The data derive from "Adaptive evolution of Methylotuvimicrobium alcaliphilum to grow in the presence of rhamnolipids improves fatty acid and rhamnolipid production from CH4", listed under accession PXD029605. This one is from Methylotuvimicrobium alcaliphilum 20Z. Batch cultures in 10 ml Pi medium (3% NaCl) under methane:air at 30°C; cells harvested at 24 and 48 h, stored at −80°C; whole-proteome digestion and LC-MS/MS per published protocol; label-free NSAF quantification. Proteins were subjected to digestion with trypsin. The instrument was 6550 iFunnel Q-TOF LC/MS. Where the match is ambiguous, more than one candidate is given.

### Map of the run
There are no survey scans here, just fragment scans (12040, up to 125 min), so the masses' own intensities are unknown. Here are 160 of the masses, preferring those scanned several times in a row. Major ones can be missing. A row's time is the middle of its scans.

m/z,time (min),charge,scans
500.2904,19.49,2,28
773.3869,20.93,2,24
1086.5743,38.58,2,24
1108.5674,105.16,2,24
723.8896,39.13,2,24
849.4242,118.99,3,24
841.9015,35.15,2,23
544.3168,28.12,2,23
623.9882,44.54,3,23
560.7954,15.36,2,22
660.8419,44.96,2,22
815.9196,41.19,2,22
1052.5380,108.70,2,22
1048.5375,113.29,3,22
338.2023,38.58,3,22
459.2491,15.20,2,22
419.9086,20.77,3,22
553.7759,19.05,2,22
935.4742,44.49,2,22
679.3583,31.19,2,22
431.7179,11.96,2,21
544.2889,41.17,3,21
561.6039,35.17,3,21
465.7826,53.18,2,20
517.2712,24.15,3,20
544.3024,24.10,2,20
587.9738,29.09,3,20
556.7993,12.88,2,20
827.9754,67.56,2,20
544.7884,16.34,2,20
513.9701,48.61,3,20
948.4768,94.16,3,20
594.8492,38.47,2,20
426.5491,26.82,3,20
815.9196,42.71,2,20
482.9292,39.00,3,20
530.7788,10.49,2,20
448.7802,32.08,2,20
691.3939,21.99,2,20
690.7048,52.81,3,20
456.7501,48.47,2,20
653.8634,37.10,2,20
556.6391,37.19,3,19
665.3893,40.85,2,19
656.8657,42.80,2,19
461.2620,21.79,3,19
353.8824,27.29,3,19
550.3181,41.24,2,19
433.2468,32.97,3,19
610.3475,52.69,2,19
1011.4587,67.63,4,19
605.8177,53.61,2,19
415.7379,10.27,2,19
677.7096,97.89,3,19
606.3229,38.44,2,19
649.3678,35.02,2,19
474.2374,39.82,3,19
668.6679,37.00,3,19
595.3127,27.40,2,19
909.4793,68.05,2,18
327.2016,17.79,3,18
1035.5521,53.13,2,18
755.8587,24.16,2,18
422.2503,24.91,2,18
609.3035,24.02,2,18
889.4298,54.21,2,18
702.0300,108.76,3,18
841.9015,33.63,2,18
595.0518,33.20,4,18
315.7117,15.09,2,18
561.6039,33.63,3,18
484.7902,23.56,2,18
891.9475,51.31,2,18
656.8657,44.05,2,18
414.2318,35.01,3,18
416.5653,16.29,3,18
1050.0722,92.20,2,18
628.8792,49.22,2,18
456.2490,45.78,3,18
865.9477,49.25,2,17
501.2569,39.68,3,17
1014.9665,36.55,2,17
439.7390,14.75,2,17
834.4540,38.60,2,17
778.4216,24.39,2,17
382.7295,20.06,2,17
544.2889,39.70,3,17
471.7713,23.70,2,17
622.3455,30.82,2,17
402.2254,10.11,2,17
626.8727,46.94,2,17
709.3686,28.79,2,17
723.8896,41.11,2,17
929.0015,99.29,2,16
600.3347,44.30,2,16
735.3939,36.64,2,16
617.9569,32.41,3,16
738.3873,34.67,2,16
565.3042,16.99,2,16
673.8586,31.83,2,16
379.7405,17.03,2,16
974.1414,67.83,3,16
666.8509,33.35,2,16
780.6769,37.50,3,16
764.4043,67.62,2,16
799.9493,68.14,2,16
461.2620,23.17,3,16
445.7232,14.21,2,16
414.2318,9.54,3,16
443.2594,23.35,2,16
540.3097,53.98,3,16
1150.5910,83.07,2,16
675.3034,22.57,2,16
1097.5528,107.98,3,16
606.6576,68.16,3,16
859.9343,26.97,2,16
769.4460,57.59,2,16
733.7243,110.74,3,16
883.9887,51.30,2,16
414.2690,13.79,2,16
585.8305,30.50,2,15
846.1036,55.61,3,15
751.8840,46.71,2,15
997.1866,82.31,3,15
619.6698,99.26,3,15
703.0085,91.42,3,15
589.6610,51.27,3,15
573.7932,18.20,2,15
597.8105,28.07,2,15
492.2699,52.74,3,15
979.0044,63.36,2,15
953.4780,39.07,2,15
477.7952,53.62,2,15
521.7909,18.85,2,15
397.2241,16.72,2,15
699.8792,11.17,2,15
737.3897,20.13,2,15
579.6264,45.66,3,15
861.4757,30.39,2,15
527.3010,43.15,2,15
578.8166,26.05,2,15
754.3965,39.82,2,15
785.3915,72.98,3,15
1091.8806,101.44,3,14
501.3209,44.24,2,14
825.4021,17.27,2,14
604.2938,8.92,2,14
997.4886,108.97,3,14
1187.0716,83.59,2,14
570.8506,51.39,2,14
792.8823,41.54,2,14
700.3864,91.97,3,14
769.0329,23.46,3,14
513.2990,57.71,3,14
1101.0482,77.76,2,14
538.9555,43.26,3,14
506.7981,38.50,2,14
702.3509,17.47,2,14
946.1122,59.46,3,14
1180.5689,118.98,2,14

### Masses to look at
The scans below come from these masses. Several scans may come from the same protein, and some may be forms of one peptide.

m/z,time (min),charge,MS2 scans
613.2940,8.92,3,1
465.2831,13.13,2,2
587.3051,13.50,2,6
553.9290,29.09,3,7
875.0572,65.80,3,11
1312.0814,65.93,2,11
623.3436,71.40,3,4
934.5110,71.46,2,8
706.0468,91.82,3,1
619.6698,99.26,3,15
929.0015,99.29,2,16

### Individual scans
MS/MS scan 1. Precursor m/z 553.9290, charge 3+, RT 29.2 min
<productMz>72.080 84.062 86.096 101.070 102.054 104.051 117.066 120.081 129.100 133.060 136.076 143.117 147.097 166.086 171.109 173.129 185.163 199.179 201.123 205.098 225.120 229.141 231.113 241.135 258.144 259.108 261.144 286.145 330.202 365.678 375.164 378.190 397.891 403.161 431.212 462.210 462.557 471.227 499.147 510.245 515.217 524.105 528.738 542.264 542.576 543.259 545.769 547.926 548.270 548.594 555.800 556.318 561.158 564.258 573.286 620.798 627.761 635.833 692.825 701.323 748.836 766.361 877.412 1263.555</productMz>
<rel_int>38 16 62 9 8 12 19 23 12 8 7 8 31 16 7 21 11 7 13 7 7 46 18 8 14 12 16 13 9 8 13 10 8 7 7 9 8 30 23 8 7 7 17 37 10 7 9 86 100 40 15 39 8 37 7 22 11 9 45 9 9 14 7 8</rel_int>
Marked peaks: 547.926 p-H2O(3+); 86.096 immonium L/I; 692.825 y12(2+); 564.258 y9(2+); 471.227 y7(2+); 120.081 immonium F; 620.798 y10(2+); 528.738 y8(2+); 766.361 y13(2+); 258.144 y2-NH3; 259.108 b2-NH3; 627.761 b11-H2O(2+); 378.190 y6(2+); 101.070 a1; 701.323 b7-H2O; 403.161 b4-NH3
Best match: QFGSIADWHDDIQK [secure, 99%]

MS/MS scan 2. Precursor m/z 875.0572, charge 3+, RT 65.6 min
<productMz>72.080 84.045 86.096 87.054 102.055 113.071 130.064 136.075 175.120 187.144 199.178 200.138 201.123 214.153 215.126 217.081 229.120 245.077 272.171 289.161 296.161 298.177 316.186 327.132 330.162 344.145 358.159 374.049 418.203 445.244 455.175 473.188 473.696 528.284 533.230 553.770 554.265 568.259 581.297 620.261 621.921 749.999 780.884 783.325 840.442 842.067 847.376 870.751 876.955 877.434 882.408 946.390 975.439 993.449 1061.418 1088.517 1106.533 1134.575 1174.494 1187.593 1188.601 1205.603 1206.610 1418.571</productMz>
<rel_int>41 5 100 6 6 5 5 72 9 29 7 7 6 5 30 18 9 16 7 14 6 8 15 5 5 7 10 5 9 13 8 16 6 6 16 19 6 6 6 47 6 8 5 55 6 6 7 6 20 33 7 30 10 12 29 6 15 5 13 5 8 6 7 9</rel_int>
Marked peaks: 86.096 immonium L/I; 136.075 immonium Y; 783.325 y6; 620.261 y5; 72.080 immonium V; 946.390 y7; 1061.418 y8; 187.144 a2; 217.081 int. TD; 533.230 y4; 245.077 int. DE; 473.188 int. DELD; 316.186 b3; 1106.533 b10; 289.161 y2; 445.244 b4-H2O; 1174.494 y9; 993.449 b9; 975.439 b9-H2O; 358.159 int. DEL; 175.120 y1; 229.120 int. LD; 418.203 y3; 1418.571 y11; 298.177 b3-H2O; 1188.601 b11-H2O 13C; 1206.610 b11 13C; 847.376 b8-H2O; 344.145 int. VDE; 1205.603 b11; 473.696 y7(2+); 87.054 immonium N; 1088.517 b10-H2O; 102.055 immonium E; 201.123 int. LD-CO; 327.132 int. YY; 84.045 immonium E-H2O; 1187.593 b11-H2O
Best match: TLTFTDGEQLVDELDYYSDENR [secure, 99%]

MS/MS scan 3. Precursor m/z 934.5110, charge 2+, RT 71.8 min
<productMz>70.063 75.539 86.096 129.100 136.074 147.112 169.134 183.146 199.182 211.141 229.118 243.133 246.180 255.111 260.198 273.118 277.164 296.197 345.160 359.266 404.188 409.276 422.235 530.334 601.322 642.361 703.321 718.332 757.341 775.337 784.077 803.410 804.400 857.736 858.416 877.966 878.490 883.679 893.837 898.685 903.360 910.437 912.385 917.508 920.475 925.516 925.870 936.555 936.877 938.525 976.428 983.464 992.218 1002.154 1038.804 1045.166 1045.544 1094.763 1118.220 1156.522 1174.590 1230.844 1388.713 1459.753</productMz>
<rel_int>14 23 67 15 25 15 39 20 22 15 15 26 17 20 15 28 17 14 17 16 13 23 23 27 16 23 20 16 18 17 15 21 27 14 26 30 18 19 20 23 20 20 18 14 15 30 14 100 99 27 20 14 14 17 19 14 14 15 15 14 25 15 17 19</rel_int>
Marked peaks: 86.096 immonium L/I; 877.966 y16(2+); 925.516 p-H2O(2+); 1174.590 y10; 409.276 b4; 803.410 y7; 183.146 a2; 1459.753 y13; 246.180 y2; 1388.713 y12; 359.266 y3; 211.141 b2; 129.100 y1-H2O; 147.112 y1; 70.063 immonium P; 1045.544 y9; 296.197 int. PVV
Best match: LPVVATLEELDEEALVK [secure, 99%]

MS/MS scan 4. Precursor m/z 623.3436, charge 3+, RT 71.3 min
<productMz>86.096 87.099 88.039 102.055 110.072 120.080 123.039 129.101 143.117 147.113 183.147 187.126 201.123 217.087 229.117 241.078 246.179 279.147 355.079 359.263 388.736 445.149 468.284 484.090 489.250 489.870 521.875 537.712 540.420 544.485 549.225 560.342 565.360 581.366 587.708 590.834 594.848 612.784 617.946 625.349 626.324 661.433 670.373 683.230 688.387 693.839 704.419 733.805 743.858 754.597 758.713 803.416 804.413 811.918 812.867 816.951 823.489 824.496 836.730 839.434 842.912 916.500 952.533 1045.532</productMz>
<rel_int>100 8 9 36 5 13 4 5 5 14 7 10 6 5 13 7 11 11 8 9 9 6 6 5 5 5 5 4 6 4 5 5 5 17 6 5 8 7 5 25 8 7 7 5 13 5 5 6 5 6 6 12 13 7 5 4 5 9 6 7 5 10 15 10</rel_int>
The same neutral mass as scan 3, in a different charge state and at about the same time. Shared peaks include scan 3's y1, y2, y3, y7 and y9.
Marked peaks: 86.096 immonium L/I; 102.055 immonium E; 581.366 b6; 952.533 b9; 147.113 y1; 688.387 y6; 803.416 y7; 246.179 y2; 1045.532 y9; 916.500 y8; 359.263 y3; 88.039 immonium D; 87.099 immonium L/I 13C; 183.147 a2; 670.373 y6-H2O; 468.284 int. PVVAT; 129.101 y1-H2O; 823.489 b8
Best match: LPVVATLEELDEEALVK [secure, 99%]

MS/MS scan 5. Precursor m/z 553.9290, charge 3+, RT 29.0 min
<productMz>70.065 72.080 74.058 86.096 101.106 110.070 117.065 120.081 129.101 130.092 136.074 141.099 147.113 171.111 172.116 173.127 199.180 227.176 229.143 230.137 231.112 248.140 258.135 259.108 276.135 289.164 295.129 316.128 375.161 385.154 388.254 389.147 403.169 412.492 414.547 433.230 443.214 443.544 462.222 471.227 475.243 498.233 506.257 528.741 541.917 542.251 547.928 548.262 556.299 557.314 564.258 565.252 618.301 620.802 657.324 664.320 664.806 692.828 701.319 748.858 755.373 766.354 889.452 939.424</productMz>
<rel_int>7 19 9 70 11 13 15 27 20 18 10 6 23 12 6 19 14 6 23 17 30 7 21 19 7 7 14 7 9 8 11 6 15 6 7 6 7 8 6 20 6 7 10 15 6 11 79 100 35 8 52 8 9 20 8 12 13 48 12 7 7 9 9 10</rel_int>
The same precursor as scan 1 and at about the same time. Shared peaks include that scan's y7(2+), y8(2+), y9(2+), y10(2+), y12(2+) and y13(2+).
Marked peaks: 548.262 p-NH3(3+); 547.928 p-H2O(3+); 86.096 immonium L/I; 564.258 y9(2+); 692.828 y12(2+); 120.081 immonium F; 147.113 y1; 471.227 y7(2+); 620.802 y10(2+); 129.101 y1-H2O; 259.108 b2-NH3; 528.741 y8(2+); 403.169 b4-NH3; 110.070 immonium H; 701.319 b7-H2O; 664.320 y11(2+); 101.106 immonium K; 388.254 y3; 618.301 y5; 766.354 y13(2+); 316.128 b3-NH3; 276.135 b2; 248.140 a2; 755.373 y6; 443.214 y11(3+); 462.222 y7-H2O(2+)
Best match: QFGSIADWHDDIQK [secure, 99%]

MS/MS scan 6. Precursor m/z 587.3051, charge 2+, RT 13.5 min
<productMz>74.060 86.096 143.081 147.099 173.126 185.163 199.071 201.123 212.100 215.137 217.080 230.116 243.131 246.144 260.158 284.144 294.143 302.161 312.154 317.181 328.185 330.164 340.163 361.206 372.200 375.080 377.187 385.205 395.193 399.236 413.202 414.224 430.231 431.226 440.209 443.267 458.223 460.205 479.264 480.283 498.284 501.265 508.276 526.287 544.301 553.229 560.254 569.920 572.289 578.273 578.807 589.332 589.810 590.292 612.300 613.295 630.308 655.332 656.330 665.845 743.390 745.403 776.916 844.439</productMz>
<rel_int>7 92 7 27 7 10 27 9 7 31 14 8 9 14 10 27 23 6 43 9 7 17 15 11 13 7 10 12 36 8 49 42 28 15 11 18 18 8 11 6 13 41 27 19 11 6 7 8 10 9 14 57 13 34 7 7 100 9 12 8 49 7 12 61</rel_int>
Marked peaks: 630.308 y6; 86.096 immonium L/I; 844.439 y8; 743.390 y7; 413.202 b4-H2O; 312.154 b3-H2O; 501.265 y5; 215.137 int. IT; 430.231 y4; 199.071 b2-H2O; 526.287 b5-H2O; 330.164 b3; 217.080 b2; 372.200 y7(2+); 479.264 y9(2+); 544.301 b5; 201.123 int. SI; 655.332 b6-H2O; 74.060 immonium T; 612.300 y6-H2O
Best match: ESITIEAPADK [probable, 90%]

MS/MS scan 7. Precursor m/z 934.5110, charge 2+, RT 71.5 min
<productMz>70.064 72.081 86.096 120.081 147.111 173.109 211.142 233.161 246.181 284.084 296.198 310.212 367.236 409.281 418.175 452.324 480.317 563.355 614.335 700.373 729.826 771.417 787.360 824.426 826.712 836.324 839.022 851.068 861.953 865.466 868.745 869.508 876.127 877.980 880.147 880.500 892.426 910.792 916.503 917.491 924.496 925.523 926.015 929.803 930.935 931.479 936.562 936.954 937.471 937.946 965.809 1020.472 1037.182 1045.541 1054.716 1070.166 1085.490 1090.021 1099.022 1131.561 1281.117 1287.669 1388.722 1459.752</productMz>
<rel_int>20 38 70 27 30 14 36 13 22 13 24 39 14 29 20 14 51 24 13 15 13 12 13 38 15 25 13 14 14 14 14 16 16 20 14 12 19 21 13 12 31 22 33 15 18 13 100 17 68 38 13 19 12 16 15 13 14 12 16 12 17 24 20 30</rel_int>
Same precursor as scan 3 and at about the same time. Shared peaks include that scan's b2, b4, y1, y2, y9, y12, y13 and y16(2+).
Marked peaks: 86.096 immonium L/I; 480.317 b5; 310.212 b3; 72.081 immonium V; 211.142 b2; 926.015 p-NH3(2+); 147.111 y1; 1459.752 y13; 409.281 b4; 1287.669 y11; 296.198 int. PVV; 563.355 b6-H2O; 246.181 y2; 925.523 p-H2O(2+); 70.064 immonium P; 877.980 y16(2+); 1388.722 y12; 1045.541 y9; 452.324 a5; 367.236 int. PVVA; 916.503 y8
Best match: LPVVATLEELDEEALVK [secure, 99%]

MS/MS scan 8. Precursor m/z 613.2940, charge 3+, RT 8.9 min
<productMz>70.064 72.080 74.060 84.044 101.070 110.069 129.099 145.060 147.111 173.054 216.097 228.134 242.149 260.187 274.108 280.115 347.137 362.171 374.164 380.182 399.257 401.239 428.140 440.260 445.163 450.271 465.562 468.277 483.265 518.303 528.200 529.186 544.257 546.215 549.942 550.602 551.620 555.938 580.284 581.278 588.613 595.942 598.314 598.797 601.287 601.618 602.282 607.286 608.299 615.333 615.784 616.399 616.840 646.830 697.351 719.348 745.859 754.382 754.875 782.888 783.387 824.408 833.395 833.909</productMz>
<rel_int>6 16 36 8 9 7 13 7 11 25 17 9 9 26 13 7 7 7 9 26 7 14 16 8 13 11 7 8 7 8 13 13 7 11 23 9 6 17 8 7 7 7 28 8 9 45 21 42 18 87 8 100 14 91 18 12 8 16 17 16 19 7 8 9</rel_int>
Marked peaks: 646.830 y12(2+); 607.286 p-H2O(3+); 74.060 y1(2+); 173.054 b2; 783.387 y15(2+) 13C; 697.351 y13(2+); 555.938 y16(3+); 72.080 immonium V; 428.140 b5-NH3; 754.382 y14(2+); 782.888 y15(2+); 529.186 b6-NH3; 274.108 b3; 445.163 b5; 528.200 b6-H2O; 719.348 y7; 546.215 b6; 147.111 y1; 374.164 int. TGNT; 242.149 int. AAV; 745.859 y14-NH3(2+); 833.395 y16(2+); 84.044 immonium E-H2O; 110.069 immonium H; 824.408 y16-H2O(2+); 145.060 a2; 70.064 immonium P
Best match: GDTGNTPPEHLSDEAAVK [probable, 90%]

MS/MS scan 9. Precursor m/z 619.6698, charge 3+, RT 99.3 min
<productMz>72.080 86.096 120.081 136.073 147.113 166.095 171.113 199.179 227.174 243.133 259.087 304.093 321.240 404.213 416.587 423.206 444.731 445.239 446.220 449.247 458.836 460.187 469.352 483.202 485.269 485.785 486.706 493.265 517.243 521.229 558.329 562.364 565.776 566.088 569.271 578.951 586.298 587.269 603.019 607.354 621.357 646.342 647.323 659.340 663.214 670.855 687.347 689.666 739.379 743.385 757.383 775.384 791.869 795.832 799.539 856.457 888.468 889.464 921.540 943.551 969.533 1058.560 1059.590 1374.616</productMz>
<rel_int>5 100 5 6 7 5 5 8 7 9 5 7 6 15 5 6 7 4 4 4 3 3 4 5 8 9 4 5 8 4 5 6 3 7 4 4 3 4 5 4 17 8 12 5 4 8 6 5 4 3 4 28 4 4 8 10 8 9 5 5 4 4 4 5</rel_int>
Marked peaks: 86.096 immonium L/I; 775.384 y6; 404.213 y3; 856.457 b9; 243.133 int. IE; 646.342 y5; 199.179 a2; 888.468 y7; 147.113 y1; 304.093 int. MGD; 227.174 b2; 444.731 y7(2+); 72.080 immonium V; 171.113 int. LG; 1058.560 y9; 969.533 b10; 569.271 b6-H2O; 757.383 y6-H2O
Best match: ILGMGDVLGLIEEIEQK [secure, 99%]

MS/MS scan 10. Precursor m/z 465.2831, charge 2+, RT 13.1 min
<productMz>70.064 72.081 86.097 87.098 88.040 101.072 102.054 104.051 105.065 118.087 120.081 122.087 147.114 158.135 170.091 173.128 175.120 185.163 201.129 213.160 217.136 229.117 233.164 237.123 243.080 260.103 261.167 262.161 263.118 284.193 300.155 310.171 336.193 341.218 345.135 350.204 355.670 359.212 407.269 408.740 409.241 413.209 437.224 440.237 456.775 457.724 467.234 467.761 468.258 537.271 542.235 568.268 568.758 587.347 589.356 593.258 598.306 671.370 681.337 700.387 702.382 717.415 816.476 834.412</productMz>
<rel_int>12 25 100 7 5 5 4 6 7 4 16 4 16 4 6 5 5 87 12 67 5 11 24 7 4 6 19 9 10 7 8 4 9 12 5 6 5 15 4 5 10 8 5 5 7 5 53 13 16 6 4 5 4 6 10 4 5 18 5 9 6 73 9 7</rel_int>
Marked peaks: 86.097 immonium L/I; 185.163 a2; 717.415 y6; 213.160 b2; 72.081 immonium V; 147.114 y1; 359.212 y6(2+); 341.218 b3; 589.356 y5; 816.476 y7; 700.387 y6-NH3; 87.098 immonium L/I 13C; 456.775 p-NH3(2+); 350.204 y6-H2O(2+); 408.740 y7(2+); 101.072 immonium Q; 102.054 immonium E
Best match: LVQSELIK [probable, 85%]

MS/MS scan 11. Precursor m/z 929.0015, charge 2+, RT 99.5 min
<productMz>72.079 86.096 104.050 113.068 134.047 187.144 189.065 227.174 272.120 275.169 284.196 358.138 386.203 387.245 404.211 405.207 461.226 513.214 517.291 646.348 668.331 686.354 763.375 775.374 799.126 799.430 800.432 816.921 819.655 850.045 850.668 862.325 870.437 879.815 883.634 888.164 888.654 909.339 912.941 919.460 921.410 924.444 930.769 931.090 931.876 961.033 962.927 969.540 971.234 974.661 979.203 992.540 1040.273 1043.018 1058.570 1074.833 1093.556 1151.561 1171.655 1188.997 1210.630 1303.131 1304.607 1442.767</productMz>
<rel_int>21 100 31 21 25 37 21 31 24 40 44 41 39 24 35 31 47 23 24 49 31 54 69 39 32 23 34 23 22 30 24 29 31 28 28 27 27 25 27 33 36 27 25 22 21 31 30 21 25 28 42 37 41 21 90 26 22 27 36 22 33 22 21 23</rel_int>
The same neutral mass as scan 9, in a different charge state and at about the same time. Shared peaks include that scan's b2, b10, y3, y5, y6 and y9.
Marked peaks: 86.096 immonium L/I; 1058.570 y9; 686.354 b7; 646.348 y5; 284.196 b3; 275.169 y2; 386.203 y3-H2O; 775.374 y6; 1171.655 y10; 404.211 y3; 227.174 b2; 668.331 b7-H2O; 104.050 immonium M; 517.291 y4; 272.120 int. GDV; 799.430 b8; 1442.767 y13; 72.079 immonium V; 969.540 b10
Best match: ILGMGDVLGLIEEIEQK [secure, 99%]

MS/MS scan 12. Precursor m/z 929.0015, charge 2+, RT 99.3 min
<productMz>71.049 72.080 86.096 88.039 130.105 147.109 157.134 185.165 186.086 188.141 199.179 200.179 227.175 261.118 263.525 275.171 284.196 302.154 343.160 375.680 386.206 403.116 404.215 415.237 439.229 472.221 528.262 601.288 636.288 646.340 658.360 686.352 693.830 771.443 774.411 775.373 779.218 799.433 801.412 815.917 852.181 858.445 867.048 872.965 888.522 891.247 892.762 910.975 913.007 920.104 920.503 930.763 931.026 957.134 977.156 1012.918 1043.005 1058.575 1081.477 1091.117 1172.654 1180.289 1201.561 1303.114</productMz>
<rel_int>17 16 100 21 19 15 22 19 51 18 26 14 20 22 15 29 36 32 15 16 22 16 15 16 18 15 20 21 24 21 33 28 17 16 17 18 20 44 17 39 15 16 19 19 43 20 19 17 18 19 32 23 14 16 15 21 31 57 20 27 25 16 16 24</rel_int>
The same precursor as scan 11 and at about the same time. Shared peaks include that scan's b3, b7, b8, y2, y3, y5, y6 and y9.
Marked peaks: 86.096 immonium L/I; 1058.575 y9; 799.433 b8; 815.917 y15(2+); 284.196 b3; 658.360 a7; 302.154 int. LGM; 275.171 y2; 686.352 b7; 199.179 a2; 386.206 y3-H2O; 646.340 y5; 88.039 immonium D; 227.175 b2; 775.373 y6; 415.237 b4; 72.080 immonium V; 771.443 a8; 404.215 y3
Best match: ILGMGDVLGLIEEIEQK [secure, 99%]

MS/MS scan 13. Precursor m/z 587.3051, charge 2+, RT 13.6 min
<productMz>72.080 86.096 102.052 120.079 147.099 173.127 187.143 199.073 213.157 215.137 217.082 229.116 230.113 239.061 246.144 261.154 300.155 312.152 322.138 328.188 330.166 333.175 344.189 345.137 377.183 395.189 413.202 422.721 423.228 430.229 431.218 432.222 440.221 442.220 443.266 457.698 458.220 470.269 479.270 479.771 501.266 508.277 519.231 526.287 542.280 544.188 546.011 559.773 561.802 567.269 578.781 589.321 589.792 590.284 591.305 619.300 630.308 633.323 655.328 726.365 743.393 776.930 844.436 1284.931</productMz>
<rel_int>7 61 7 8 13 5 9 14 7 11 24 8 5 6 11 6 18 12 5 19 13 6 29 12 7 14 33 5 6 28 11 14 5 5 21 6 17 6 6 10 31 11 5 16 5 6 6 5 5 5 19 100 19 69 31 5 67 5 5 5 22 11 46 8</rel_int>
The same precursor as scan 6 and at about the same time. The peaks in common include scan 6's b2, b3, y4, y5, y6, y7, y8 and y9(2+).
Marked peaks: 630.308 y6; 86.096 immonium L/I; 844.436 y8; 413.202 b4-H2O; 501.266 y5; 430.229 y4; 217.082 b2; 743.393 y7; 526.287 b5-H2O; 199.073 b2-H2O; 330.166 b3; 312.152 b3-H2O; 215.137 int. IT; 187.143 int. IT-CO; 479.270 y9(2+); 333.175 y3; 655.328 b6-H2O; 422.721 y8(2+); 726.365 b7-H2O
Best match: ESITIEAPADK [probable, 90%]

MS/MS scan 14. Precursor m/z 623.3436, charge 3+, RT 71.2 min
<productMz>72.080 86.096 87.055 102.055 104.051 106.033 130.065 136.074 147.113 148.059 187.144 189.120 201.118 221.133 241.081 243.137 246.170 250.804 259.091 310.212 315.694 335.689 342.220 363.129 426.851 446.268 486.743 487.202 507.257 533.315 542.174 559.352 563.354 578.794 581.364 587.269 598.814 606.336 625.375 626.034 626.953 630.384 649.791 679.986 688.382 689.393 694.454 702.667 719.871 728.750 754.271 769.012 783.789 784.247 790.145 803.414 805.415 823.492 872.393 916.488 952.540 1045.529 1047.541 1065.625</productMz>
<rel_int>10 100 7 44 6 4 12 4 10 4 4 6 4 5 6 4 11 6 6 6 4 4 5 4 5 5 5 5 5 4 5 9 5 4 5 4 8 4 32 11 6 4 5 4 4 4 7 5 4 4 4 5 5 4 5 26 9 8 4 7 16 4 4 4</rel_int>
The same precursor as scan 4 and at about the same time. Shared peaks include that scan's b6, b8, b9, y1, y6, y7, y8 and y9.
Marked peaks: 86.096 immonium L/I; 102.055 immonium E; 803.414 y7; 952.540 b9; 147.113 y1; 72.080 immonium V; 559.352 y5; 823.492 b8; 916.488 y8; 694.454 b7; 310.212 b3; 241.081 int. EE-H2O; 259.091 int. EE; 487.202 int. EELD; 563.354 b6-H2O; 581.364 b6; 1065.625 b10; 1045.529 y9; 335.689 y6-H2O(2+); 688.382 y6; 578.794 y10-H2O(2+)
Best match: LPVVATLEELDEEALVK [secure, 99%]

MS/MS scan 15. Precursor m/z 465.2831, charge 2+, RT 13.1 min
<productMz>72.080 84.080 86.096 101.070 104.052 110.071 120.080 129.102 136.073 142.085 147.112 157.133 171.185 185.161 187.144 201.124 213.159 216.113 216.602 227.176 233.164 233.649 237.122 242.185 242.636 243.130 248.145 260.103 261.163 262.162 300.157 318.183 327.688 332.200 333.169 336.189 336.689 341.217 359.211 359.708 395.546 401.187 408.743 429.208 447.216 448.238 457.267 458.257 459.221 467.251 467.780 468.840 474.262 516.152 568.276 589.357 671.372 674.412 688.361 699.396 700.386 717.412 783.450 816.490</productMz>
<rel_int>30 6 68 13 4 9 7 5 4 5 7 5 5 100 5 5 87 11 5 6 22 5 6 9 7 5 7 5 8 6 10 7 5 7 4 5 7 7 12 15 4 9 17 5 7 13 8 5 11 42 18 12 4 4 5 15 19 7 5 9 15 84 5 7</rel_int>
The same precursor as scan 10 and at about the same time. The peaks in common include that scan's b2, b3, y1, y5, y6, y6(2+), y7 and y7(2+).
Marked peaks: 185.161 a2; 213.159 b2; 717.412 y6; 86.096 immonium L/I; 72.080 immonium V; 408.743 y7(2+); 589.357 y5; 700.386 y6-NH3; 101.070 immonium Q; 359.211 y6(2+); 242.185 y2-H2O; 699.396 y6-H2O; 341.217 b3; 816.490 y7; 147.112 y1; 84.080 immonium K-NH3; 227.176 int. LI; 129.102 y1-H2O; 783.450 b7
Best match: LVQSELIK [probable, 95%]

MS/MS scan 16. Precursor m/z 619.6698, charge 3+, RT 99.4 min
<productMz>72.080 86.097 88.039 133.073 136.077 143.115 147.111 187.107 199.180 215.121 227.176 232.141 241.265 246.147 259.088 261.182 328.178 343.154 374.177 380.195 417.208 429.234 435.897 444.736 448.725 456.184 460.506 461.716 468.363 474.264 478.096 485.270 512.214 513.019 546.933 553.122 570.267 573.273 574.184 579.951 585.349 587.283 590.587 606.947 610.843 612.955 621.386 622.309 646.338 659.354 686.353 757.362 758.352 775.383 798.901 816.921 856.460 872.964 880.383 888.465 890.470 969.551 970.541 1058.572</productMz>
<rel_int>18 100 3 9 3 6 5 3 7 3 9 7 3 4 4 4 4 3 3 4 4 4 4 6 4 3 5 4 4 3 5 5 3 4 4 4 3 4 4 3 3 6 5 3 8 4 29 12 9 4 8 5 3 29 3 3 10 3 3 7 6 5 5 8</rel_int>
The same precursor as scan 9 and at about the same time. Recurring here: that scan's b9, b10, y1, y5, y6, y7, y7(2+) and y9.
Marked peaks: 86.097 immonium L/I; 775.383 y6; 72.080 immonium V; 856.460 b9; 646.338 y5; 227.176 b2; 1058.572 y9; 686.353 b7; 888.465 y7; 199.180 a2; 587.283 b6; 444.736 y7(2+); 969.551 b10; 147.111 y1; 757.362 y6-H2O; 88.039 immonium D; 758.352 y6-NH3
Best match: ILGMGDVLGLIEEIEQK [secure, 99%]

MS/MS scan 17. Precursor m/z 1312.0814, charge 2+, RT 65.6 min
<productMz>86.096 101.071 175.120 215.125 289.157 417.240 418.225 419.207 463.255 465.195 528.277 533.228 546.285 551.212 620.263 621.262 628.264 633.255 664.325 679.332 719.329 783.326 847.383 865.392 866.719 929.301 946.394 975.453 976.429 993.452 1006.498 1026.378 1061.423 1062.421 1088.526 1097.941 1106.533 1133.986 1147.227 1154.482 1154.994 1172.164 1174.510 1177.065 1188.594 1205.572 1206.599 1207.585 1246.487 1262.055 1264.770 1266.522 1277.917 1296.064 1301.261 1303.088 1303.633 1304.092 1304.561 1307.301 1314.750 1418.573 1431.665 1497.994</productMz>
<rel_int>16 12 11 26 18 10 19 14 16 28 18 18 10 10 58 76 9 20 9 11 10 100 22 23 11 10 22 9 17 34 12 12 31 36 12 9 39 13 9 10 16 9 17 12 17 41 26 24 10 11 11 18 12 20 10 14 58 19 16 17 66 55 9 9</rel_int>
The same neutral mass as scan 2, at another charge and at about the same time. Shared peaks include that scan's y2, y4, y5, y6, y7, y8, y9 and y11.
Marked peaks: 783.326 y6; 620.263 y5; 1418.573 y11; 1106.533 b10; 1062.421 y8 13C; 993.452 b9; 1061.423 y8; 465.195 int. TFTD; 865.392 b8; 946.394 y7; 847.383 b8-H2O; 289.157 y2; 533.228 y4; 976.429 b9-NH3; 1174.510 y9; 1188.594 b11-NH3; 463.255 b4; 1154.994 y19(2+) 13C; 86.096 immonium L/I; 1303.088 p-H2O(2+); 101.071 immonium Q; 1088.526 b10-H2O; 679.332 b6; 175.120 y1; 546.285 b5-H2O; 1154.482 y19(2+); 1431.665 b13-H2O; 975.453 b9-H2O
Best match: TLTFTDGEQLVDELDYYSDENR [secure, 99%]

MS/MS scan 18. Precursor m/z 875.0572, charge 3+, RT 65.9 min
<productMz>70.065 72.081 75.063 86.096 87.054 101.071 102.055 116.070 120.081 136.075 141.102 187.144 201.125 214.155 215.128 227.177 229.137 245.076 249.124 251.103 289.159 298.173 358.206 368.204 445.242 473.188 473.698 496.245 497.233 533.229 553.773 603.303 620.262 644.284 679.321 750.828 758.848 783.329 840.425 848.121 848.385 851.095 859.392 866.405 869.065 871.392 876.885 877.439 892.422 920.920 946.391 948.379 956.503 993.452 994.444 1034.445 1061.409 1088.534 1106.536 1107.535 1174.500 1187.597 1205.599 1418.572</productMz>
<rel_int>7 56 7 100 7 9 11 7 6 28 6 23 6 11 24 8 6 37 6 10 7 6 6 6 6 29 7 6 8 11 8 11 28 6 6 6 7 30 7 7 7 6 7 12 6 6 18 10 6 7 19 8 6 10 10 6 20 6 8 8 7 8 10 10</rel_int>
Same precursor as scan 2 and at about the same time. The peaks in common include that scan's y4, y5, y6, y7, y7(2+), y8, y9 and y11.
Marked peaks: 86.096 immonium L/I; 72.081 immonium V; 245.076 int. DE; 783.329 y6; 473.188 int. DELD; 136.075 immonium Y; 620.262 y5; 187.144 a2; 1061.409 y8; 946.391 y7; 102.055 immonium E; 533.229 y4; 993.452 b9; 1418.572 y11; 1205.599 b11; 251.103 int. YS; 101.071 immonium Q; 1107.535 b10 13C; 1187.597 b11-H2O; 1106.536 b10; 473.698 y7(2+); 289.159 y2; 87.054 immonium N; 1174.500 y9; 120.081 immonium F; 249.124 int. TF; 869.065 p-H2O(3+); 679.321 b6; 445.242 b4-H2O; 1088.534 b10-H2O; 871.392 y14-NH3(2+); 298.173 b3-H2O
Best match: TLTFTDGEQLVDELDYYSDENR [secure, 99%]

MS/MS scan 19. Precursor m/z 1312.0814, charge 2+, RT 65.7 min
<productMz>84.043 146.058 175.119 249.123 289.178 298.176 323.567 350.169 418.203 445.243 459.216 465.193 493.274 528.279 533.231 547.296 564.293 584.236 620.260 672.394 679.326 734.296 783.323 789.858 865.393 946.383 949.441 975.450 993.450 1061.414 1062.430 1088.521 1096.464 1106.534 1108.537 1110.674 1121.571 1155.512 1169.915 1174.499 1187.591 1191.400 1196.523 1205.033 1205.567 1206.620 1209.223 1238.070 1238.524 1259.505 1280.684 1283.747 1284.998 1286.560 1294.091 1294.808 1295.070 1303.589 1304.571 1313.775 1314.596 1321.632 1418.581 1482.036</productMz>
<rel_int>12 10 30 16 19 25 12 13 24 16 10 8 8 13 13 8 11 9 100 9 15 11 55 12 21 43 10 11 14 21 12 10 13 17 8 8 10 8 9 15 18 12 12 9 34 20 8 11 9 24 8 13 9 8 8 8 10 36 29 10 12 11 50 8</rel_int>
The same precursor as scan 17 and at about the same time. Recurring here: that scan's y1, y4, y5, y6, y7, y8, y9 and y11.
Marked peaks: 620.260 y5; 783.323 y6; 1418.581 y11; 946.383 y7; 1303.589 p-NH3(2+); 175.119 y1; 298.176 b3-H2O; 418.203 y3; 1061.414 y8; 865.393 b8; 1187.591 b11-H2O; 1106.534 b10; 445.243 b4-H2O; 249.123 int. TF; 679.326 b6; 1174.499 y9; 993.450 b9; 533.231 y4; 350.169 int. TFT; 84.043 immonium E-H2O; 564.293 b5; 975.450 b9-H2O; 1088.521 b10-H2O; 1205.033 y20(2+)
Best match: TLTFTDGEQLVDELDYYSDENR [secure, 99%]

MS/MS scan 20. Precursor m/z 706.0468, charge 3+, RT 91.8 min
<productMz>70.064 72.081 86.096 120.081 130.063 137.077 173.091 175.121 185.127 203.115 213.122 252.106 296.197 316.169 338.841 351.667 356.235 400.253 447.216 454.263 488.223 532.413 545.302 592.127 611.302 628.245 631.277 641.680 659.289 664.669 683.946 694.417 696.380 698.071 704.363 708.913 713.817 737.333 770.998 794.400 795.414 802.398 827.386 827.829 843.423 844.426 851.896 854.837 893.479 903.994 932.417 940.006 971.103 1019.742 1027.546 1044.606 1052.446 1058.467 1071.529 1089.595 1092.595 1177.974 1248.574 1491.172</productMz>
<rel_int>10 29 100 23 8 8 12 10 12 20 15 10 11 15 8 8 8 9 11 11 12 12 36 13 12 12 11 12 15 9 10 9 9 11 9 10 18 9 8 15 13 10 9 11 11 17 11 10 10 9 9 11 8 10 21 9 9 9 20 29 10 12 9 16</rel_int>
Marked peaks: 86.096 immonium L/I; 545.302 y9(2+); 72.081 immonium V; 1089.595 y9; 120.081 immonium F; 1027.546 b10; 794.400 y6; 316.169 b3; 843.423 b8; 296.197 int. PVV; 893.479 y7; 70.064 immonium P; 175.121 y1
Best match: MALLEADVALPVVTEFIER [probable, 90%]

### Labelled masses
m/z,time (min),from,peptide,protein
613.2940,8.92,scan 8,GDTGNTPPEHLSDEAAVK,mxaD
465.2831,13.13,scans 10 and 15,LVQSELIK,ffh
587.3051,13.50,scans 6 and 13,ESITIEAPADK,mxaD
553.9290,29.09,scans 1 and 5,QFGSIADWHDDIQK,mxaD
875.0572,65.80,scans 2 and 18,TLTFTDGEQLVDELDYYSDENR,mxaD
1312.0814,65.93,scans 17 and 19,TLTFTDGEQLVDELDYYSDENR,mxaD
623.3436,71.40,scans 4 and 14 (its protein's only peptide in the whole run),LPVVATLEELDEEALVK,clpX (rests on one peptide)
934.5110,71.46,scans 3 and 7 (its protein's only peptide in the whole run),LPVVATLEELDEEALVK,clpX (rests on one peptide)
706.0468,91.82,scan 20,MALLEADVALPVVTEFIER,ffh
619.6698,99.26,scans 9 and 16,ILGMGDVLGLIEEIEQK,ffh
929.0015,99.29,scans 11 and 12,ILGMGDVLGLIEEIEQK,ffh

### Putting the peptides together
- Scans 1, 2, 5, 6, 8, 13, 17, 18 and 19: 4 peptides of MxaD-like protein, involved in methanol oxidation (mxaD, G4SV18). These scans cover residues 30-40, 47-60, 74-95 and 140-157 of its 176 residues.
- Scans 9, 10, 11, 12, 15, 16 and 20: 3 peptides of Signal recognition particle protein (ffh, G4T224). These scans cover residues 36-54, 77-84 and 294-310 of its 451 residues.